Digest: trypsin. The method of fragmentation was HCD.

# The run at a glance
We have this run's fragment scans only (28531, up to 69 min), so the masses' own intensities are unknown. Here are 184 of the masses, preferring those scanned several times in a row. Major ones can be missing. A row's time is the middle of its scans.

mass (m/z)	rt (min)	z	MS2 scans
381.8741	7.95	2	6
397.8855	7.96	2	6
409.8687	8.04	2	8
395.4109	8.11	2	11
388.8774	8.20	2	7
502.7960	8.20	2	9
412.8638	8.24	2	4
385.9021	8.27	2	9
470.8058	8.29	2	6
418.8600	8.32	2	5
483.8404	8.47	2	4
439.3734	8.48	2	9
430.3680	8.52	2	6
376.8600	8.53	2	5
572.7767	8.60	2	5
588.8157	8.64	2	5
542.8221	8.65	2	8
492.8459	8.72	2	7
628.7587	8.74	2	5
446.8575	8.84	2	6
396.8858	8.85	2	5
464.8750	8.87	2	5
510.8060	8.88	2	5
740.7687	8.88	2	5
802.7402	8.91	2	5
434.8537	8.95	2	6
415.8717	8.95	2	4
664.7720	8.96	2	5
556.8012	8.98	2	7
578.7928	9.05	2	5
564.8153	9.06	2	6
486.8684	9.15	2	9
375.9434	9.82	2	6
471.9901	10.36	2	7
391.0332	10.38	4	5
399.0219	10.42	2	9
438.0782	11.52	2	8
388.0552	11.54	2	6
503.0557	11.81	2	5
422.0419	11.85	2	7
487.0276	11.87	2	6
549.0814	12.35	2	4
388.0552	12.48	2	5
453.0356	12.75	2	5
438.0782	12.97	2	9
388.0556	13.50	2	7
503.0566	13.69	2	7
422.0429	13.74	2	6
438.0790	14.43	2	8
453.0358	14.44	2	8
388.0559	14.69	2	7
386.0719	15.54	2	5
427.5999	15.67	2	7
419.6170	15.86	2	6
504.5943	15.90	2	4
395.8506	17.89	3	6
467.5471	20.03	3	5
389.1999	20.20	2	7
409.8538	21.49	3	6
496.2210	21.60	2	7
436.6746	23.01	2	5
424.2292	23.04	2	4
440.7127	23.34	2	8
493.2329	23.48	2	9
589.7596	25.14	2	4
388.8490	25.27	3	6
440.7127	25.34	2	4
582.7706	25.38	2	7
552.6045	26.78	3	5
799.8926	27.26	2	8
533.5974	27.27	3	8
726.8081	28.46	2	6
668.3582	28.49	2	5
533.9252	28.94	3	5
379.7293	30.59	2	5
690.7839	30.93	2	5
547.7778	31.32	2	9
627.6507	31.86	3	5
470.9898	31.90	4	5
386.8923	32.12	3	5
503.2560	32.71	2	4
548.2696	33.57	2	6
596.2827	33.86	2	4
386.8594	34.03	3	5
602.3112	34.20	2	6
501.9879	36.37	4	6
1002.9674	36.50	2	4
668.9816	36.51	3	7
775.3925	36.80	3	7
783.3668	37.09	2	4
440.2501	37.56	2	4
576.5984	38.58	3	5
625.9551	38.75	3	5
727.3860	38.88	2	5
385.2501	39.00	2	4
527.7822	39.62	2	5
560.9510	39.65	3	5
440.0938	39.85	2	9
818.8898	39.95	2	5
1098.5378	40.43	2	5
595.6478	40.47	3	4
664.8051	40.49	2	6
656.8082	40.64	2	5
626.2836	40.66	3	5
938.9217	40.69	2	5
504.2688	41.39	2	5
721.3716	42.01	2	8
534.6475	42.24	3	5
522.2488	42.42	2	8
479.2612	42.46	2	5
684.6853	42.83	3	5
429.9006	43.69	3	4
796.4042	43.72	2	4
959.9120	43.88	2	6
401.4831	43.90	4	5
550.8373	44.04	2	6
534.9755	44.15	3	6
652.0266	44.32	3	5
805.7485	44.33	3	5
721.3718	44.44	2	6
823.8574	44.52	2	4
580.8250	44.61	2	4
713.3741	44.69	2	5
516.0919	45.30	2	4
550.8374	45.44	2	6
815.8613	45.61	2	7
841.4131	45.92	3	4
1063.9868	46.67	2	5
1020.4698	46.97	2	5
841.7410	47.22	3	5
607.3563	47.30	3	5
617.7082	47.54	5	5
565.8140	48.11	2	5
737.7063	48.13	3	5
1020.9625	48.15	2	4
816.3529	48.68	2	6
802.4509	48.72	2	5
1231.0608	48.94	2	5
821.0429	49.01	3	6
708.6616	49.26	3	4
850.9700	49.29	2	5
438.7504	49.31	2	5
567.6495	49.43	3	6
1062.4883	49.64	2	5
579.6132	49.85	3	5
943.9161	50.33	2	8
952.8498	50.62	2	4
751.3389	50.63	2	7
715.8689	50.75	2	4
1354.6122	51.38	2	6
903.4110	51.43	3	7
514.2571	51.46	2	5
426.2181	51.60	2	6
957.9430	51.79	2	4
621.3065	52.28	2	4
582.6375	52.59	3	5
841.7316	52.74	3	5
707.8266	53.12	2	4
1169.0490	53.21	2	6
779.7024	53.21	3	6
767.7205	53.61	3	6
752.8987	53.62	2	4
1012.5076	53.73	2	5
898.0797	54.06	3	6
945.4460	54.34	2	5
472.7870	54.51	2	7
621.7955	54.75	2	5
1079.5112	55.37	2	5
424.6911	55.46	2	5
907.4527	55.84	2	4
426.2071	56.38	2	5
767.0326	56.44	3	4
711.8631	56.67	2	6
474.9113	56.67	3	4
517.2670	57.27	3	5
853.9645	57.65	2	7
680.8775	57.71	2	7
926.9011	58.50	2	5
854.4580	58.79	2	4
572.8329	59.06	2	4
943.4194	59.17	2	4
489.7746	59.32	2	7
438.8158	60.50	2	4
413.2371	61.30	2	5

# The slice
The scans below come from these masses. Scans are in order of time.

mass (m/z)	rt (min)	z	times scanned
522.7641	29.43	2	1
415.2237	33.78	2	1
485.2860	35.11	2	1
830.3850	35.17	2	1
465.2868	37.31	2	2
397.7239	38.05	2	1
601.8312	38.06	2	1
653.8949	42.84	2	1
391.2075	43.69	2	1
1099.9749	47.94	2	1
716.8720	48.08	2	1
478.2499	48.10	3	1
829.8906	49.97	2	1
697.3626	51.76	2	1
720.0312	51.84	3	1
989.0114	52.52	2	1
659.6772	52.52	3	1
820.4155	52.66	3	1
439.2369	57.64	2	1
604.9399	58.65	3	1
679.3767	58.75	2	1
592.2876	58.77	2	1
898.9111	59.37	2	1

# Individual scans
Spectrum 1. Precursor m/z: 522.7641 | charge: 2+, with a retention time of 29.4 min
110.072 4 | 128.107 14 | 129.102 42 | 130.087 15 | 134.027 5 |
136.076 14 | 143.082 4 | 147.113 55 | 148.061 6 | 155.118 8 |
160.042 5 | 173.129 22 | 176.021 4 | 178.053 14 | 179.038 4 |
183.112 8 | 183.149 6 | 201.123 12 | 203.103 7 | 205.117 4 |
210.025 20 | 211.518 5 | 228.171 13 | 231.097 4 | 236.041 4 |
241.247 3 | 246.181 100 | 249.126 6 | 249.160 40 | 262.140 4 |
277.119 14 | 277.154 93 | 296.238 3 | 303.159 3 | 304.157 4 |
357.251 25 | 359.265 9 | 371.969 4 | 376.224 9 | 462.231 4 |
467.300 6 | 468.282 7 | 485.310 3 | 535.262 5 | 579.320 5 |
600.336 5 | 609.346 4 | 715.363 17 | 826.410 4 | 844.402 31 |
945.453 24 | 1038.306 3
Fragment annotation:
  147.113 y1 +K
  357.251 y3 +PI
  485.310 y4 +Q
  600.336 y5 +D
  715.363 y6 +D
  844.402 y7 +E
  945.453 y8 +T
  201.123 b2 +VT
  129.102 y1-H2O
  130.087 y1-NH3
  467.300 y4-H2O
  468.282 y4-NH3
  183.112 b2-H2O
  173.129 a2
First choice: VTEDDQPIK
P(correct): 0.99

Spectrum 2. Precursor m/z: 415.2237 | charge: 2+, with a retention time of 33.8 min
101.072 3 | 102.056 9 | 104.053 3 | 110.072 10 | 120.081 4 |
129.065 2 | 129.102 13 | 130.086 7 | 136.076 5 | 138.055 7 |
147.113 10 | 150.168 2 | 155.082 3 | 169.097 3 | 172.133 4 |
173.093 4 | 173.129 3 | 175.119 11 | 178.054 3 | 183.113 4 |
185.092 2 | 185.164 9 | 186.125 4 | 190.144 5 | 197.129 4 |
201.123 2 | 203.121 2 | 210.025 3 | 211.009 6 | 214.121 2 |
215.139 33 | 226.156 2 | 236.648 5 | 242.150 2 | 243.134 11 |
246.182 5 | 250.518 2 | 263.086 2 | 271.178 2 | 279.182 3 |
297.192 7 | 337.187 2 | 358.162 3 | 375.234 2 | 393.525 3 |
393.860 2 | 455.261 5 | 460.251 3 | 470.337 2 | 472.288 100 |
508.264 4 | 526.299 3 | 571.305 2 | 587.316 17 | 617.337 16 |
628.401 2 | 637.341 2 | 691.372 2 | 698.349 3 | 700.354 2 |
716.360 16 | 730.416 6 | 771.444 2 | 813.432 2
Fragment annotation:
  175.119 y1 +R
  375.234 y3 +SL
  472.288 y4 +P
  236.648 y4^2
  587.316 y5 +D
  716.360 y6 +E
  243.134 b2 +LE
  358.162 b3 +D
  271.178 y2-NH3
  455.261 y4-NH3
  698.349 y6-H2O
  215.139 a2
  173.129 int(SL-CO)
  183.113 int(SL-H2O)
  185.092 int(PS)
  201.123 int(SL)
  102.056 immonium E
First choice: LEDPSLR
P(correct): 0.99

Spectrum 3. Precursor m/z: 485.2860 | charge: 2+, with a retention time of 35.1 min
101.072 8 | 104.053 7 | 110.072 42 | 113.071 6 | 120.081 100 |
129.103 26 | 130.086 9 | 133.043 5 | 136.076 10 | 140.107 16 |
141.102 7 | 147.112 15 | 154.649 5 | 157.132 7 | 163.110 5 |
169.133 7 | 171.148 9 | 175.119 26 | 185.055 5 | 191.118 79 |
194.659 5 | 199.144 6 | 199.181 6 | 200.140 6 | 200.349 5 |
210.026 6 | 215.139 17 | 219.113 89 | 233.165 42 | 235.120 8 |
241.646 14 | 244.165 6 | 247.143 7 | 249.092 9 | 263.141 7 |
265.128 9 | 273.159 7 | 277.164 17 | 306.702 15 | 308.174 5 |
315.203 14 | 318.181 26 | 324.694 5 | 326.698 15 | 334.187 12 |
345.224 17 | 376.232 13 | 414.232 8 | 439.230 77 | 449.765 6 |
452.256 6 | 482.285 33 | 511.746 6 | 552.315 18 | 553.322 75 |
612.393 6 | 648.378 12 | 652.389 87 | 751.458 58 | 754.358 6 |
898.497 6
Fragment annotation:
  175.119 y1 +R
  345.224 y3 +GL
  482.285 y4 +H
  241.646 y4^2
  553.322 y5 +A
  277.164 y5^2
  652.389 y6 +V
  326.698 y6^2
  751.458 y7 +V
  376.232 y7^2
  449.765 y8^2 +F
  219.113 b2 +AF
  318.181 b3 +V
  191.118 a2
  171.148 int(VV-CO)
  199.144 int(VV)
  247.143 int(FV)
  308.174 int(VAH)
  110.072 immonium H
  120.081 immonium F
First choice: AFVVAHGLR
P(correct): 0.99

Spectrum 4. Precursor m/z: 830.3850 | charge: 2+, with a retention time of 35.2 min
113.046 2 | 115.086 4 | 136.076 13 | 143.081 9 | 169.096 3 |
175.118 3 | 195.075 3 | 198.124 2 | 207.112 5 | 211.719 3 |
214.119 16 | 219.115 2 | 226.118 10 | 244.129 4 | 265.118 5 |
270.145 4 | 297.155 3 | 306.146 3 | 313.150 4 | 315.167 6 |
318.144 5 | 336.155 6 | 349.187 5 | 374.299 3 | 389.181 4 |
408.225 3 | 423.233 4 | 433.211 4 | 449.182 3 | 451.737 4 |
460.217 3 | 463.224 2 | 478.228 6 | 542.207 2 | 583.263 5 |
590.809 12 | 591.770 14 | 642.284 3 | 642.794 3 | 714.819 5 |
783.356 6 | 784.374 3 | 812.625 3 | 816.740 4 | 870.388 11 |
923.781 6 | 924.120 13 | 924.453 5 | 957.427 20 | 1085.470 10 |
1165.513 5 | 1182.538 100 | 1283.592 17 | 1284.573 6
Fragment annotation:
  175.118 y1 +R
  423.233 y3 +TF
  783.356 y7
  870.388 y8 +S
  957.427 y9 +S
  1085.470 y10 +Q
  1182.538 y11 +P
  591.770 y11^2
  1283.592 y12 +T
  143.081 b2 +AA
  214.119 b3 +A
  478.228 b5 +YT
  1165.513 y11-NH3
  583.263 y11-NH3^2
  714.819 y13-H2O^2
  460.217 b5-H2O
  115.086 a2
  198.124 int(PQ-CO)
  226.118 int(PQ)
  265.118 int(YT)
  306.146 int(AAY)
  313.150 int(PQS)
  318.144 int(AYT-H2O)
  336.155 int(AYT)
  433.211 int(AYTP)
  136.076 immonium Y
First choice: AAAYTPQSSGSSETFR
P(correct): 0.99

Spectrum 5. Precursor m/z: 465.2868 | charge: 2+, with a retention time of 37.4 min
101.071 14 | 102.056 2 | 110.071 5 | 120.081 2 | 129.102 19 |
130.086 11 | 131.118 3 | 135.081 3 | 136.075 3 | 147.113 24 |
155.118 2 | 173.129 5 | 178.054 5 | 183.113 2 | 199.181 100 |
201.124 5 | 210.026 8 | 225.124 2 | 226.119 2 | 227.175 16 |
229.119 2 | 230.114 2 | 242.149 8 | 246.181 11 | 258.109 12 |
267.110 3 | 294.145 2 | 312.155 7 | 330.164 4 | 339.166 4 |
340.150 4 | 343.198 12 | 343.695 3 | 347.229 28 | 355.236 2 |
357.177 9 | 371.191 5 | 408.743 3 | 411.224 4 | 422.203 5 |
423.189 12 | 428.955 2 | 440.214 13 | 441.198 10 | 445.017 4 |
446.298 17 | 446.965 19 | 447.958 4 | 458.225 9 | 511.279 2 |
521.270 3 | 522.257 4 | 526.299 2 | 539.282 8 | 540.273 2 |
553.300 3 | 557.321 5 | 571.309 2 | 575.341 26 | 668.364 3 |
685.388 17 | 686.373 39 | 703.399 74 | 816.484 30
Fragment annotation:
  147.113 y1 +K
  246.181 y2 +V
  347.229 y3 +T
  446.298 y4 +V
  575.341 y5 +E
  703.399 y6 +Q
  816.484 y7 +L
  408.743 y7^2
  227.175 b2 +LL
  355.236 b3 +Q
  129.102 y1-H2O
  130.086 y1-NH3
  685.388 y6-H2O
  686.373 y6-NH3
  343.198 y6-H2O^2
  199.181 a2
  173.129 int(VT-CO)
  183.113 int(VT-H2O)
  201.124 int(VT)
  229.119 int(EV)
  230.114 int(QE-CO)
  242.149 int(LQ)
  258.109 int(QE)
  312.155 int(EVT-H2O)
  330.164 int(EVT)
  339.166 int(QEV-H2O)
  357.177 int(QEV)
  371.191 int(LQE)
  458.225 int(QEVT)
  101.071 immonium Q
  102.056 immonium E
First choice: LLQEVTVK
P(correct): 0.99

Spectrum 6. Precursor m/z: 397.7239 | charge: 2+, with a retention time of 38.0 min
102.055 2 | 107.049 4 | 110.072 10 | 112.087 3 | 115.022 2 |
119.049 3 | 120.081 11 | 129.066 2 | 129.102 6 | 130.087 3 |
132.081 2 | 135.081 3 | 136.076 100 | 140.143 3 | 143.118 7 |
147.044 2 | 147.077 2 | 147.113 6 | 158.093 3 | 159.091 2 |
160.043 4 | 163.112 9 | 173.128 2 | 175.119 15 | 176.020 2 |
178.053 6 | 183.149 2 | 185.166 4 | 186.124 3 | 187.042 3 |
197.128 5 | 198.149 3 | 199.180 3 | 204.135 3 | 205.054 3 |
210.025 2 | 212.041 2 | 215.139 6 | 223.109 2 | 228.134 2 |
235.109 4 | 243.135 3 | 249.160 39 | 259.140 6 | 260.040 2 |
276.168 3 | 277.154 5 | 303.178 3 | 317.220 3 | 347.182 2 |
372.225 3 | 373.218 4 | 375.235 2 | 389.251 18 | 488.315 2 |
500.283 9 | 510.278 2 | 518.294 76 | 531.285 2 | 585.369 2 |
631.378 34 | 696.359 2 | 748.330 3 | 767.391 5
Fragment annotation:
  147.113 y1 +K
  204.135 y2 +G
  317.220 y3 +L
  518.294 y5 +SN
  631.378 y6 +I
  277.154 b2 +YI
  129.102 y1-H2O
  130.087 y1-NH3
  186.124 y2-H2O
  500.283 y5-H2O
  249.160 a2
  228.134 int(NL)
  136.076 immonium Y
First choice: YISNLGK
P(correct): 0.65

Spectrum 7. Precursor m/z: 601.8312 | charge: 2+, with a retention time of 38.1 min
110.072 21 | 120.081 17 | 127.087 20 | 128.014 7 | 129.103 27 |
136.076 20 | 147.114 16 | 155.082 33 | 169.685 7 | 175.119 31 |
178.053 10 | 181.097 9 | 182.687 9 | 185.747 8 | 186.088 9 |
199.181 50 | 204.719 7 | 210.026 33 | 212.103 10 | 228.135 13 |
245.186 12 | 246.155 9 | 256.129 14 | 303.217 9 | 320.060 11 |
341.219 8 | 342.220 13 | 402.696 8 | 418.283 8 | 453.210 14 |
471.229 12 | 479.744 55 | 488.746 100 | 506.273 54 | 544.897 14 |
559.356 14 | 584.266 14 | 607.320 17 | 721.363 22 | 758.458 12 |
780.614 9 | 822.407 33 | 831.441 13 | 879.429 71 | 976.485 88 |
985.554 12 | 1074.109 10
Fragment annotation:
  175.119 y1 +R
  246.155 y2 +A
  506.273 y4 +PY
  607.320 y5 +T
  721.363 y6 +N
  822.407 y7 +T
  879.429 y8 +G
  976.485 y9 +P
  488.746 y9^2
  479.744 y9-H2O^2
  199.181 a2
  127.087 int(PG-CO)
  155.082 int(PG)
  256.129 int(PGT)
  136.076 immonium Y
First choice: LIPGTNTPYAR
P(correct): 0.99

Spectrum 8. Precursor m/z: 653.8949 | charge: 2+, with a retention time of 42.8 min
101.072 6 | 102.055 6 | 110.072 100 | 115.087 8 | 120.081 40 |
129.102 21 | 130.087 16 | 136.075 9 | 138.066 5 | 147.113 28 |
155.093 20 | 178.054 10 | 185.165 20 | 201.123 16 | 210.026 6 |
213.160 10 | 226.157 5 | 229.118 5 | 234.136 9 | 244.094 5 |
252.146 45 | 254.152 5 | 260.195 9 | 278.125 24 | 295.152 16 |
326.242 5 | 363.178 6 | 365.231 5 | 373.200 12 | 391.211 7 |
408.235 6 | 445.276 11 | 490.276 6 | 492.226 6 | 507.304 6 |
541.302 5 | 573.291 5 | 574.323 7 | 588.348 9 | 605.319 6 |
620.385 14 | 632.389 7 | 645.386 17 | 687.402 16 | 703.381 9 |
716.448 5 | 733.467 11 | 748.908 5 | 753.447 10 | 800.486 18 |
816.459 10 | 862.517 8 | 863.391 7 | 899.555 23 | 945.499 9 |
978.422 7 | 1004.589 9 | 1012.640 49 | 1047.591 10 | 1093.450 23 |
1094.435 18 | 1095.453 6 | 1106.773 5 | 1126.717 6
Fragment annotation:
  147.113 y1 +K
  260.195 y2 +I
  445.276 y4 +NA
  574.323 y5 +E
  687.402 y6 +L
  800.486 y7 +I
  899.555 y8 +V
  1012.640 y9 +L
  295.152 b2 +HR[Deamidated]
  408.235 b3 +L
  507.304 b4 +V
  620.385 b5 +I
  733.467 b6 +L
  862.517 b7 +E
  1047.591 b9 +NA
  129.102 y1-H2O
  130.087 y1-NH3
  278.125 b2-NH3
  391.211 b3-NH3
  490.276 b4-NH3
  716.448 b6-NH3
  645.386 p-NH3^2
  185.165 int(LV-CO)
  213.160 int(LV)
  244.094 int(EN)
  326.242 int(LVI)
  102.055 immonium E
  110.072 immonium H
First choice: HR[Deamidated]LVILENAIK
P(correct): 0.90

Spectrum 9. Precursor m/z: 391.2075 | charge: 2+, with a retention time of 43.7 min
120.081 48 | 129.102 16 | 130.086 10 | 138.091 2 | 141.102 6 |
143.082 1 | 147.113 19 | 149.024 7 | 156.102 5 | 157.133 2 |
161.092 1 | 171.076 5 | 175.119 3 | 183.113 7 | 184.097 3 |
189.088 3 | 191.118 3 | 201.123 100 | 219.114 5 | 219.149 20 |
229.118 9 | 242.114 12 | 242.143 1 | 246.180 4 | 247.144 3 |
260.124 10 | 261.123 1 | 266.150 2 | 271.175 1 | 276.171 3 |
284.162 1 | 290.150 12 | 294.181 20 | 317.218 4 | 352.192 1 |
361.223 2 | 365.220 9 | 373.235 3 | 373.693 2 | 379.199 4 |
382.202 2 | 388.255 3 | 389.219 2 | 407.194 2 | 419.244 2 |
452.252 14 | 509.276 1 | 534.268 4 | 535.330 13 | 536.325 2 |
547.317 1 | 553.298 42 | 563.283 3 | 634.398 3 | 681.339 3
Fragment annotation:
  147.113 y1 +K
  294.181 y2 +F
  365.220 y3 +A
  452.252 y4 +S
  553.298 y5 +T
  229.118 b2 +DL
  129.102 y1-H2O
  130.086 y1-NH3
  276.171 y2-H2O
  201.123 a2
  382.202 p-H2O^2
  161.092 int(TS-CO)
  171.076 int(TS-H2O)
  189.088 int(TS)
  191.118 int(AF-CO)
  219.114 int(AF)
  242.114 int(TSA-H2O)
  260.124 int(TSA)
  407.194 int(TSAF)
  120.081 immonium F
First choice: DLTSAFK
P(correct): 0.90

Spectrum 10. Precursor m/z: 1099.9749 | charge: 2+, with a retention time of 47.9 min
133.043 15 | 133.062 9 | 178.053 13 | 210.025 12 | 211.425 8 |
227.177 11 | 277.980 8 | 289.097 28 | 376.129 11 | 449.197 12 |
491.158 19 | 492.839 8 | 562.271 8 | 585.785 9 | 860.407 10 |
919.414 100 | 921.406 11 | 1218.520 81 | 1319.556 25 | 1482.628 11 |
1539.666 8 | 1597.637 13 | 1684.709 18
Fragment annotation:
  449.197 y3 +C[Carbamidomethyl]NR
  562.271 y4 +L
  919.414 y7 +PME
  1218.520 y10 +PSD
  1319.556 y11 +T
  1482.628 y12 +Y
  1597.637 y13 +D
  1684.709 y14 +S
  227.177 b2 +IL
  289.097 int(C[Carbamidomethyl]Q)
  376.129 int(C[Carbamidomethyl]QS)
  133.043 immonium C(cam)
First choice: ILC[Carbamidomethyl]QSDYTPSDPMELC[Carbamidomethyl]NR
P(correct): 0.99

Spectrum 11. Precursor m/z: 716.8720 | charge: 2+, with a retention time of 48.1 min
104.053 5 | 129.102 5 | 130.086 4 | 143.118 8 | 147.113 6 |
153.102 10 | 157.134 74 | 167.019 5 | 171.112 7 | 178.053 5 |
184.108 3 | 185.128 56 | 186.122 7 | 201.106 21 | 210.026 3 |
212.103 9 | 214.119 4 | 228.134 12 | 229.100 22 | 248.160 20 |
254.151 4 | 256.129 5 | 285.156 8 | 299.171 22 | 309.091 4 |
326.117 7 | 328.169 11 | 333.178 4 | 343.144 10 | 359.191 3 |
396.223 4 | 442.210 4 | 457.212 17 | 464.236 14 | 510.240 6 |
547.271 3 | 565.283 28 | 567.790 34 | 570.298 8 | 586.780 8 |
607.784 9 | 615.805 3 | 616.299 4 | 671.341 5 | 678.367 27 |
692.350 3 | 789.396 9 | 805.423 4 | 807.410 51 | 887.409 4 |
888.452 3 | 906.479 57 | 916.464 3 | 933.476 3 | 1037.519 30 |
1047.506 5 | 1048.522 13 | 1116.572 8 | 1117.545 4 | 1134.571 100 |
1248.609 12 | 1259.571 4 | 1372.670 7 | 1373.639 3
Fragment annotation:
  147.113 y1 +K
  248.160 y2 +T
  464.236 y4 +SE
  565.283 y5 +T
  678.367 y6 +I
  807.410 y7 +E
  906.479 y8 +V
  1037.519 y9 +M
  1134.571 y10 +P
  567.790 y10^2
  1248.609 y11 +N
  185.128 b2 +AL
  299.171 b3 +N
  396.223 b4 +P
  129.102 y1-H2O
  130.086 y1-NH3
  359.191 y3-H2O
  547.271 y5-H2O
  789.396 y7-H2O
  1117.545 y10-NH3
  615.805 y11-H2O^2
  616.299 y11-NH3^2
  510.240 b5-NH3
  157.134 a2
  184.108 int(NP-CO)
  201.106 int(PM-CO)
  212.103 int(NP)
  228.134 int(LN)
  229.100 int(PM)
  328.169 int(PMV)
  343.144 int(NPM)
  442.210 int(NPMV)
  457.212 int(PMVE)
  570.298 int(PMVEI)
  671.341 int(PMVEIT)
  104.053 immonium M
First choice: ALNPMVEITSETK
P(correct): 0.99

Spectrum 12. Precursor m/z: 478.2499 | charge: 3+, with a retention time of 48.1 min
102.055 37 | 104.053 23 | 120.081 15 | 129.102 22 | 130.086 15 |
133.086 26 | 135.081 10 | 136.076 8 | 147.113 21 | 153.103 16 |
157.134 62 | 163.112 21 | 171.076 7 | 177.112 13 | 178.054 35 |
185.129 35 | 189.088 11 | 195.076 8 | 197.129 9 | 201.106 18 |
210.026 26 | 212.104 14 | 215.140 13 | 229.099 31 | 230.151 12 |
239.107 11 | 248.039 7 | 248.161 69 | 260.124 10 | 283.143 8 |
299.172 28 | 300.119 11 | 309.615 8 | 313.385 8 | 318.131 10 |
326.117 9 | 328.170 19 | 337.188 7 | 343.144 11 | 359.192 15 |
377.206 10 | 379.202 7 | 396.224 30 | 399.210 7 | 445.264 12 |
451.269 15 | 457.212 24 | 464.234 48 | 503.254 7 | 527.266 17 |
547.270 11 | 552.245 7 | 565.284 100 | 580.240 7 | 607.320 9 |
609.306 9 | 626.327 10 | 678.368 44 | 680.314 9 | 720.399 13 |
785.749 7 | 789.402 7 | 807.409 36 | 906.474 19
Same neutral mass as scan 11, in a different charge state and at about the same time. The peaks in common include scan 11's b4, y1, y2, y4, y5, y6, y7 and y8.
Fragment annotation:
  147.113 y1 +K
  248.161 y2 +T
  377.206 y3 +E
  464.234 y4 +S
  565.284 y5 +T
  283.143 y5^2
  678.368 y6 +I
  807.409 y7 +E
  906.474 y8 +V
  185.129 b2 +AL
  299.172 b3 +N
  396.224 b4 +P
  527.266 b5 +M
  626.327 b6 +V
  129.102 y1-H2O
  130.086 y1-NH3
  230.151 y2-H2O
  359.192 y3-H2O
  547.270 y5-H2O
  789.402 y7-H2O
  379.202 b4-NH3
  609.306 b6-NH3
  157.134 a2
  171.076 int(TS-H2O)
  189.088 int(TS)
  197.129 int(IT-H2O)
  201.106 int(PM-CO)
  212.104 int(NP)
  215.140 int(IT)
  229.099 int(PM)
  300.119 int(TSE-H2O)
  318.131 int(TSE)
  328.170 int(PMV)
  343.144 int(NPM)
  457.212 int(PMVE)
  102.055 immonium E
  104.053 immonium M
First choice: ALNPMVEITSETK
P(correct): 0.99

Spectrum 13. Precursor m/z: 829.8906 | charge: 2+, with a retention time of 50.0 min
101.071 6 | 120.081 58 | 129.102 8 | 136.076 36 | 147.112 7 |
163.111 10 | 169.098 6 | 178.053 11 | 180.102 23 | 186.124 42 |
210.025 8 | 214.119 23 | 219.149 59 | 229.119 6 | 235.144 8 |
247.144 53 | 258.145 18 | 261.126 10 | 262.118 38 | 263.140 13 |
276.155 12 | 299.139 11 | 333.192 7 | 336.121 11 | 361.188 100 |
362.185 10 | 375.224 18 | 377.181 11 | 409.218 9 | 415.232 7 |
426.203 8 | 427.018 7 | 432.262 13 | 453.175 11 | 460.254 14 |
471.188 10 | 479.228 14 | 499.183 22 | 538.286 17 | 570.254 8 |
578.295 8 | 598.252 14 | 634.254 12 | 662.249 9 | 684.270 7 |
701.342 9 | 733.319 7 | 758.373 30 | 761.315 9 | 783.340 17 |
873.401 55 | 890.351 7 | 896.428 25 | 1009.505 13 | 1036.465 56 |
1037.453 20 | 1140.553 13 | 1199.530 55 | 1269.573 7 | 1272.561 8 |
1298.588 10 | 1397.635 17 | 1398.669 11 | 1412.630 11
Fragment annotation:
  147.112 y1 +K
  276.155 y2 +E
  375.224 y3 +V
  538.286 y4 +Y
  701.342 y5 +Y
  758.373 y6 +G
  873.401 y7 +N[Deamidated]
  1036.465 y8 +Y
  1199.530 y9 +Y
  1298.588 y10 +V
  1412.630 y11 +N
  247.144 b2 +VF
  361.188 b3 +N
  460.254 b4 +V
  129.102 y1-H2O
  258.145 y2-H2O
  219.149 a2
  333.192 a3
  432.262 a4
  186.124 int(NV-CO)
  214.119 int(NV)
  229.119 int(VE)
  235.144 int(VY-CO)
  262.118 int(FN)
  263.140 int(VY)
  336.121 int(YN[Deamidated]G)
  377.181 int(NVY)
  426.203 int(VYY)
  499.183 int(YYN[Deamidated]G)
  120.081 immonium F
  136.076 immonium Y
First choice: VFNVYYN[Deamidated]GYYVEK
P(correct): 0.99

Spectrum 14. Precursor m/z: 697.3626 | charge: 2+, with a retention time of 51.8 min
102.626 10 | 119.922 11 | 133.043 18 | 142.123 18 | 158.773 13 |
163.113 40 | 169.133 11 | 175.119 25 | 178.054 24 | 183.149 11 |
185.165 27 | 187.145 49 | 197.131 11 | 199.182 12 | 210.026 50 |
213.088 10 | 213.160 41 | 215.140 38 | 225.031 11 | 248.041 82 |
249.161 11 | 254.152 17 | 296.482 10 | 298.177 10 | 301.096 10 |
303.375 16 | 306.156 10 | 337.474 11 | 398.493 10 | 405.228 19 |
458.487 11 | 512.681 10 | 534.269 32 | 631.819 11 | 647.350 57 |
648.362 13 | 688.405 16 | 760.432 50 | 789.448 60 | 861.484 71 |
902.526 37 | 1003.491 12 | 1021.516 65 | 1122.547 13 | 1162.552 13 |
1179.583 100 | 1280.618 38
Fragment annotation:
  175.119 y1 +R
  306.156 y2 +M
  405.228 y3 +V
  534.269 y4 +E
  647.350 y5 +L
  760.432 y6 +L
  861.484 y7 +T
  1021.516 y8 +C[Carbamidomethyl]
  1122.547 y9 +T
  1179.583 y10 +G
  1280.618 y11 +T
  215.140 b2 +IT
  1003.491 y8-H2O
  1162.552 y10-NH3
  631.819 y11-H2O^2
  197.131 b2-H2O
  254.152 b3-H2O
  187.145 a2
  133.043 immonium C(cam)
First choice: ITGTC[Carbamidomethyl]TLLEVMR
P(correct): 0.99

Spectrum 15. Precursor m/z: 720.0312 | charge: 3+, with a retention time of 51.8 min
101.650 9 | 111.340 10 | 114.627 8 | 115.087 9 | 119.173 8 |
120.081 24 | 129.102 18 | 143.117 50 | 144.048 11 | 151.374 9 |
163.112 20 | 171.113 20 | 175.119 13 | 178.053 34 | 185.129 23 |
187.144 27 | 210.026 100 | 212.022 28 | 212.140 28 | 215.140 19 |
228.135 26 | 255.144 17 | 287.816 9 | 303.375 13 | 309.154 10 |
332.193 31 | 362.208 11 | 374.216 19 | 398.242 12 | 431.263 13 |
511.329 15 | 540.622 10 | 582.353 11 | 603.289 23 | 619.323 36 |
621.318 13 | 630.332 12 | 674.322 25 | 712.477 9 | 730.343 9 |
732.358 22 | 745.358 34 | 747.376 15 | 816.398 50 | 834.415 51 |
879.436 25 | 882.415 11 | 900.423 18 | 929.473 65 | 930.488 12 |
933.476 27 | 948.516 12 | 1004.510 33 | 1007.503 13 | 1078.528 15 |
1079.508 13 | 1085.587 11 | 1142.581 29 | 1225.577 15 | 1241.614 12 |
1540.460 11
Fragment annotation:
  332.193 y3 +GQK
  431.263 y4 +V
  619.323 y6 +GM
  747.376 y7 +Q
  834.415 y8 +S
  933.476 y9 +V
  1004.510 y10 +A
  171.113 b2 +GL
  228.135 b3 +G
  900.423 b9
  129.102 y1-H2O
  730.343 y7-NH3
  816.398 y8-H2O
  882.415 b9-H2O
  143.117 a2
First choice: GLGLDDSLEPRAVSQGMVGQK via the M+1 peak
P(correct): 0.90

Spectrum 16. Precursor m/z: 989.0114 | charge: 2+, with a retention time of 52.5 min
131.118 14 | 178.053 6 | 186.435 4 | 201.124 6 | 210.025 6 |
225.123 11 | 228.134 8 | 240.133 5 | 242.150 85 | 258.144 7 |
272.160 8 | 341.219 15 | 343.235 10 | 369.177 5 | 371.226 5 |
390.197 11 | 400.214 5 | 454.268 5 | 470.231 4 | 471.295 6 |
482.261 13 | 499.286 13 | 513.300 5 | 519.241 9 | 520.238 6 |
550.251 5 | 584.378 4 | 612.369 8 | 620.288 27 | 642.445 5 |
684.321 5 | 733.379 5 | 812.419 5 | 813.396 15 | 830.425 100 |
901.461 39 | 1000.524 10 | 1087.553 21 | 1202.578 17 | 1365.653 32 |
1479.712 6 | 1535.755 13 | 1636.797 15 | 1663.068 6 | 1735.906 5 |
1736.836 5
Fragment annotation:
  390.197 y3 +NEK
  519.241 y4 +E
  620.288 y5 +T
  733.379 y6 +L
  830.425 y7 +P
  901.461 y8 +A
  1000.524 y9 +V
  1087.553 y10 +S
  1202.578 y11 +D
  1365.653 y12 +Y
  1535.755 y14 +GI
  1636.797 y15 +T
  242.150 b2 +IQ
  341.219 b3 +V
  499.286 b5 +TG
  612.369 b6 +I
  258.144 y2-H2O
  812.419 y7-H2O
  813.396 y7-NH3
  225.123 b2-NH3
  482.261 b5-NH3
  471.295 a5
  584.378 a6
  201.124 int(VT)
  228.134 int(QV)
  272.160 int(TGI)
  371.226 int(VTGI)
  684.321 int(PLTENE)
First choice: IQVTGIYDSVAPLTENEK
P(correct): 0.99

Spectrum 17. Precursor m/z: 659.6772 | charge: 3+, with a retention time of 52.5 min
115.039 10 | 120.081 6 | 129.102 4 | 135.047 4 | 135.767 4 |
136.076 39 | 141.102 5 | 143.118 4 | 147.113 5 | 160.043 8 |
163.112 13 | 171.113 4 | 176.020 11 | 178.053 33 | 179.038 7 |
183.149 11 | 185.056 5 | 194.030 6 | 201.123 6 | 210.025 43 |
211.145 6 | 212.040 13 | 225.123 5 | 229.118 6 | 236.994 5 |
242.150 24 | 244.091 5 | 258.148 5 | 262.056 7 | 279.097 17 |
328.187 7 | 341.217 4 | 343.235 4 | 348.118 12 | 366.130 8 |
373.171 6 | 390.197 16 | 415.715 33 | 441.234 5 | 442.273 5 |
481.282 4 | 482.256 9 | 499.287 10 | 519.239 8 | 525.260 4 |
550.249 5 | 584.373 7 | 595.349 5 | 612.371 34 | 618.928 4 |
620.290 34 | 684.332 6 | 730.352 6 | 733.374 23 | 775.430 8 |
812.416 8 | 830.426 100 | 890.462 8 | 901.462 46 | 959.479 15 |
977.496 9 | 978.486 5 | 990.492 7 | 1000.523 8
The same neutral mass as scan 16, at another charge and at about the same time. Recurring here: that scan's b6, y3, y4, y5, y6, y7, y8 and y9.
Fragment annotation:
  147.113 y1 +K
  390.197 y3 +NE
  519.239 y4 +E
  620.290 y5 +T
  733.374 y6 +L
  830.426 y7 +P
  415.715 y7^2
  901.462 y8 +A
  1000.523 y9 +V
  242.150 b2 +IQ
  341.217 b3 +V
  442.273 b4 +T
  499.287 b5 +G
  612.371 b6 +I
  775.430 b7 +Y
  890.462 b8 +D
  977.496 b9 +S
  129.102 y1-H2O
  258.148 y2-H2O
  373.171 y3-NH3
  812.416 y7-H2O
  225.123 b2-NH3
  481.282 b5-H2O
  482.256 b5-NH3
  595.349 b6-NH3
  959.479 b9-H2O
  584.373 a6
  143.118 int(GI-CO)
  171.113 int(GI)
  183.149 int(PL-CO)
  201.123 int(VT)
  211.145 int(PL)
  244.091 int(EN)
  279.097 int(YD)
  348.118 int(YDS-H2O)
  366.130 int(YDS)
  441.234 int(PLTE)
  136.076 immonium Y
First choice: IQVTGIYDSVAPLTENEK
P(correct): 0.99

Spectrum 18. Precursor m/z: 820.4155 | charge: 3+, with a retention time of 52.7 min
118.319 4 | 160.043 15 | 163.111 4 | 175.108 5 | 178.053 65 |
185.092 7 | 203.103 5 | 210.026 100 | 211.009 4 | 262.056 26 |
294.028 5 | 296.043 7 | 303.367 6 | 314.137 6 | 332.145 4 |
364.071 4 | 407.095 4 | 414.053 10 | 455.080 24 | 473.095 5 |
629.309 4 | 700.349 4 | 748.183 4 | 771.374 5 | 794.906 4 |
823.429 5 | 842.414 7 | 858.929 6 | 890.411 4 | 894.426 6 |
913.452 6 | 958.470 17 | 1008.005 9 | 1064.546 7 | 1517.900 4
Fragment annotation:
  629.309 y5
  700.349 y6 +A
  771.374 y7 +A
  842.414 y8 +A
  913.452 y9 +A
  794.906 y16^2
  858.929 y18^2 +AG
  958.470 y21^2 +GAA
  1008.005 y22^2 +V
  1064.546 y23^2 +L
  203.103 b2 +TT
  332.145 b3 +E
  185.092 b2-H2O
  314.137 b3-H2O
  175.108 a2
First choice: TTELVGAAAGPHGAEALAAAAGSFYR
P(correct): 0.90

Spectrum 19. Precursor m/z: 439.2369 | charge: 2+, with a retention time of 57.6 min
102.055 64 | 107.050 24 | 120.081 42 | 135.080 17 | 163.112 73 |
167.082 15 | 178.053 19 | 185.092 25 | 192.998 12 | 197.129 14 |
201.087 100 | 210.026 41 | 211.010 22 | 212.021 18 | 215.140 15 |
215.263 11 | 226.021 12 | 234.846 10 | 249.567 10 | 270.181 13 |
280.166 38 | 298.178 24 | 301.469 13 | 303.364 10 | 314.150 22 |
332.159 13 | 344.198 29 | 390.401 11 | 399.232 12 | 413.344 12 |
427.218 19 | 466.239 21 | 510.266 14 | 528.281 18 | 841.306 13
Fragment annotation: nothing assigned
First choice: unknown

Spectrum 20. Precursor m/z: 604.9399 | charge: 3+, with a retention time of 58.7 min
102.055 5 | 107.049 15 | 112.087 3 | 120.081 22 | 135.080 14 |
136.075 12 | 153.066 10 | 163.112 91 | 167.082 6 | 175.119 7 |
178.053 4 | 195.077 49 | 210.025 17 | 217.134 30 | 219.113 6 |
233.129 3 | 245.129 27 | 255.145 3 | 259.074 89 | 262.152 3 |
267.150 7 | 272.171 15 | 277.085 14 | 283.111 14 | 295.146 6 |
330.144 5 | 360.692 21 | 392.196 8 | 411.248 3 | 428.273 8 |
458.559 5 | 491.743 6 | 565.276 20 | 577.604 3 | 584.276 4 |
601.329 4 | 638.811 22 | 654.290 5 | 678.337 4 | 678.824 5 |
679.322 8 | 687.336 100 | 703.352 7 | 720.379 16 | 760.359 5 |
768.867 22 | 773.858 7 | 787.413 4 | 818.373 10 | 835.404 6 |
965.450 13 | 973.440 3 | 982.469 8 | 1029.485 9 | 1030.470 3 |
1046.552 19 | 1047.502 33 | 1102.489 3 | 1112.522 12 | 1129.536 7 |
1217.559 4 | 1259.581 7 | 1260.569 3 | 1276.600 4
Fragment annotation:
  175.119 y1 +R
  272.171 y2 +P
  428.273 y3 +R
  720.379 y5 +YE
  360.692 y5^2
  835.404 y6 +D
  982.469 y7 +F
  491.743 y7^2
  1129.536 y8 +F
  565.276 y8^2
  1276.600 y9 +F
  638.811 y9^2
  687.336 y10^2 +P
  458.559 y10^3
  768.867 y11^2 +Y
  277.085 b2 +[Acetyl]-SM[Oxidation]
  255.145 y2-NH3
  411.248 y3-NH3
  703.352 y5-NH3
  818.373 y6-NH3
  965.450 y7-NH3
  1112.522 y8-NH3
  1259.581 y9-NH3
  678.337 y10-H2O^2
  678.824 y10-NH3^2
  760.359 y11-NH3^2
  259.074 b2-H2O
  102.055 a1
  217.134 int(PF-CO)
  245.129 int(PF)
  267.150 int(FF-CO)
  295.146 int(FF)
  392.196 int(PFF)
  654.290 int(PFFFD)
  112.087 immonium R-NH3
  120.081 immonium F
  136.075 immonium Y
  679.322 y10-NH3^2+i
First choice: [Acetyl]-SM[Oxidation]YPFFFDYERPR
P(correct): 0.99

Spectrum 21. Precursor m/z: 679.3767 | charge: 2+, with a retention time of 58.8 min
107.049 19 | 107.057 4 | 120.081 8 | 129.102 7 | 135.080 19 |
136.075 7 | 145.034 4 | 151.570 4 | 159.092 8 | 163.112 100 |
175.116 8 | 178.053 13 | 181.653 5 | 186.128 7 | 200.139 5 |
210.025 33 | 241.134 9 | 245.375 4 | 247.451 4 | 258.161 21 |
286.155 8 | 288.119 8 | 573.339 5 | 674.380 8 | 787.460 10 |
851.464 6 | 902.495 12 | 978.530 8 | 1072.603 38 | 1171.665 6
Fragment annotation:
  175.116 y1 +R
  573.339 y5
  674.380 y6 +T
  787.460 y7 +L
  902.495 y8 +D
  1072.603 y10 +GL
  1171.665 y11 +V
  286.155 b2 +WV
  258.161 a2
  288.119 int(TEG)
  159.092 immonium W
First choice: WVGLDLTEGVLR
P(correct): 0.99

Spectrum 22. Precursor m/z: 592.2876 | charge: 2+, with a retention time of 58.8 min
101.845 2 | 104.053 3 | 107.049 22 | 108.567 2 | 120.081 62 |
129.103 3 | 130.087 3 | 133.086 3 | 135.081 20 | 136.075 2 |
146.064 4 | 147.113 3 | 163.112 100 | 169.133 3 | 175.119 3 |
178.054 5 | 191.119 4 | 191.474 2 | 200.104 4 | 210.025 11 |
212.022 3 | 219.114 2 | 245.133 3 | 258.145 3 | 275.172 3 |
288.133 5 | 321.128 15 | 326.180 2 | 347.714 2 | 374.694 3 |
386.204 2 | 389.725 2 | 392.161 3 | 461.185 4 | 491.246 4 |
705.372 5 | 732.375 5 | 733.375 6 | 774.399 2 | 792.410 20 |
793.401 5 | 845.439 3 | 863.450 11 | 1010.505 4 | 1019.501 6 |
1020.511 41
Fragment annotation:
  147.113 y1 +K
  275.172 y2 +Q
  491.246 y4 +SE
  705.372 y6 +LT
  792.410 y7 +S
  863.450 y8 +A
  1010.505 y9 +F
  321.128 b2 +[Acetyl]-MF
  392.161 b3 +A
  129.103 y1-H2O
  130.087 y1-NH3
  258.145 y2-NH3
  386.204 y3-H2O
  288.133 y5-NH3^2
  774.399 y7-H2O
  845.439 y8-H2O
  461.185 b4-H2O
  146.064 a1
  104.053 immonium M
  120.081 immonium F
First choice: [Acetyl]-MFASLTSEQK
P(correct): 0.99

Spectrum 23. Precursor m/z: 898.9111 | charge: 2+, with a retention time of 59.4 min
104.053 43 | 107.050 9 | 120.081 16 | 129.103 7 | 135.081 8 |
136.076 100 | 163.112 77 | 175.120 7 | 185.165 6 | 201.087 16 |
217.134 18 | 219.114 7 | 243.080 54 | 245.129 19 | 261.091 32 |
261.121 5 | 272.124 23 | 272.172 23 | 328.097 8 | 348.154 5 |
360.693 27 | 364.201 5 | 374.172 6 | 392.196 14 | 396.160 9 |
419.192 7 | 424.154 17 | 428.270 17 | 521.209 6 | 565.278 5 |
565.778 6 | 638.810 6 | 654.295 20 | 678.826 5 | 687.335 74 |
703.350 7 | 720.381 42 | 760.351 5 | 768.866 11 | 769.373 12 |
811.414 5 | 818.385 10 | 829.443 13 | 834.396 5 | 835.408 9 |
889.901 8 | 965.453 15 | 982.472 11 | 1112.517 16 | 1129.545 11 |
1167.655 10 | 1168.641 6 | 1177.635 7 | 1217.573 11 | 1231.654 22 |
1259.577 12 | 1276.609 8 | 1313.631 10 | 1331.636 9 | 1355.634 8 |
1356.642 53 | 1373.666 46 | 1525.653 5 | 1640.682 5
Relative to scan 20, this peptide measures about 15.99 Da lighter. Recurring here: that scan's y6, y7, y8, y8^2, y9, y9^2, y10^2 and y11^2. Moved by the same mass: scan 20's b2 to 261.091.
Fragment annotation:
  175.120 y1 +R
  272.172 y2 +P
  428.270 y3 +R
  720.381 y5 +YE
  835.408 y6 +D
  982.472 y7 +F
  1129.545 y8 +F
  565.278 y8^2
  1276.609 y9 +F
  638.810 y9^2
  1373.666 y10 +P
  687.335 y10^2
  768.866 y11^2 +Y
  834.396 y12^2 +M
  261.091 b2 +[Acetyl]-SM
  424.154 b3 +Y
  521.209 b4 +P
  1525.653 b11
  703.350 y5-NH3
  818.385 y6-NH3
  965.453 y7-NH3
  1112.517 y8-NH3
  1259.577 y9-NH3
  1355.634 y10-H2O
  1356.642 y10-NH3
  678.826 y10-NH3^2
  760.351 y11-NH3^2
  243.080 b2-H2O
  396.160 a3
  889.901 p-H2O^2
  217.134 int(PF-CO)
  245.129 int(PF)
  392.196 int(PFF)
  654.295 int(PFFFD)
  104.053 immonium M
  120.081 immonium F
  136.076 immonium Y
  565.778 y8^2+i
  769.373 y11^2+i
First choice: [Acetyl]-SMYPFFFDYERPR
P(correct): 0.99

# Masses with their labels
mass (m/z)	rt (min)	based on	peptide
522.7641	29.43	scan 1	VTEDDQPIK
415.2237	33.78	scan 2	LEDPSLR
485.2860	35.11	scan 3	AFVVAHGLR
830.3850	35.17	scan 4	AAAYTPQSSGSSETFR
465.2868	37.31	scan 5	LLQEVTVK
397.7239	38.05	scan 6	YISNLGK (uncertain)
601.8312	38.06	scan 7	LIPGTNTPYAR
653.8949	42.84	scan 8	HR[Deamidated]LVILENAIK
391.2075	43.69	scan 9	DLTSAFK
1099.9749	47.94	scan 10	ILC[Carbamidomethyl]QSDYTPSDPMELC[Carbamidomethyl]NR
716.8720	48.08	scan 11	ALNPMVEITSETK
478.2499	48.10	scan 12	ALNPMVEITSETK
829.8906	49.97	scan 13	VFNVYYN[Deamidated]GYYVEK
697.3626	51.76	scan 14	ITGTC[Carbamidomethyl]TLLEVMR
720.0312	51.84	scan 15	GLGLDDSLEPRAVSQGMVGQK via the M+1 peak
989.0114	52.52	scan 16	IQVTGIYDSVAPLTENEK
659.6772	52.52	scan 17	IQVTGIYDSVAPLTENEK
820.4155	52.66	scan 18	TTELVGAAAGPHGAEALAAAAGSFYR
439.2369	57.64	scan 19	unlabelled
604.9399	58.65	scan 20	[Acetyl]-SM[Oxidation]YPFFFDYERPR
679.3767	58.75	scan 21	WVGLDLTEGVLR
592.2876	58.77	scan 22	[Acetyl]-MFASLTSEQK
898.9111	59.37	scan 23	[Acetyl]-SMYPFFFDYERPR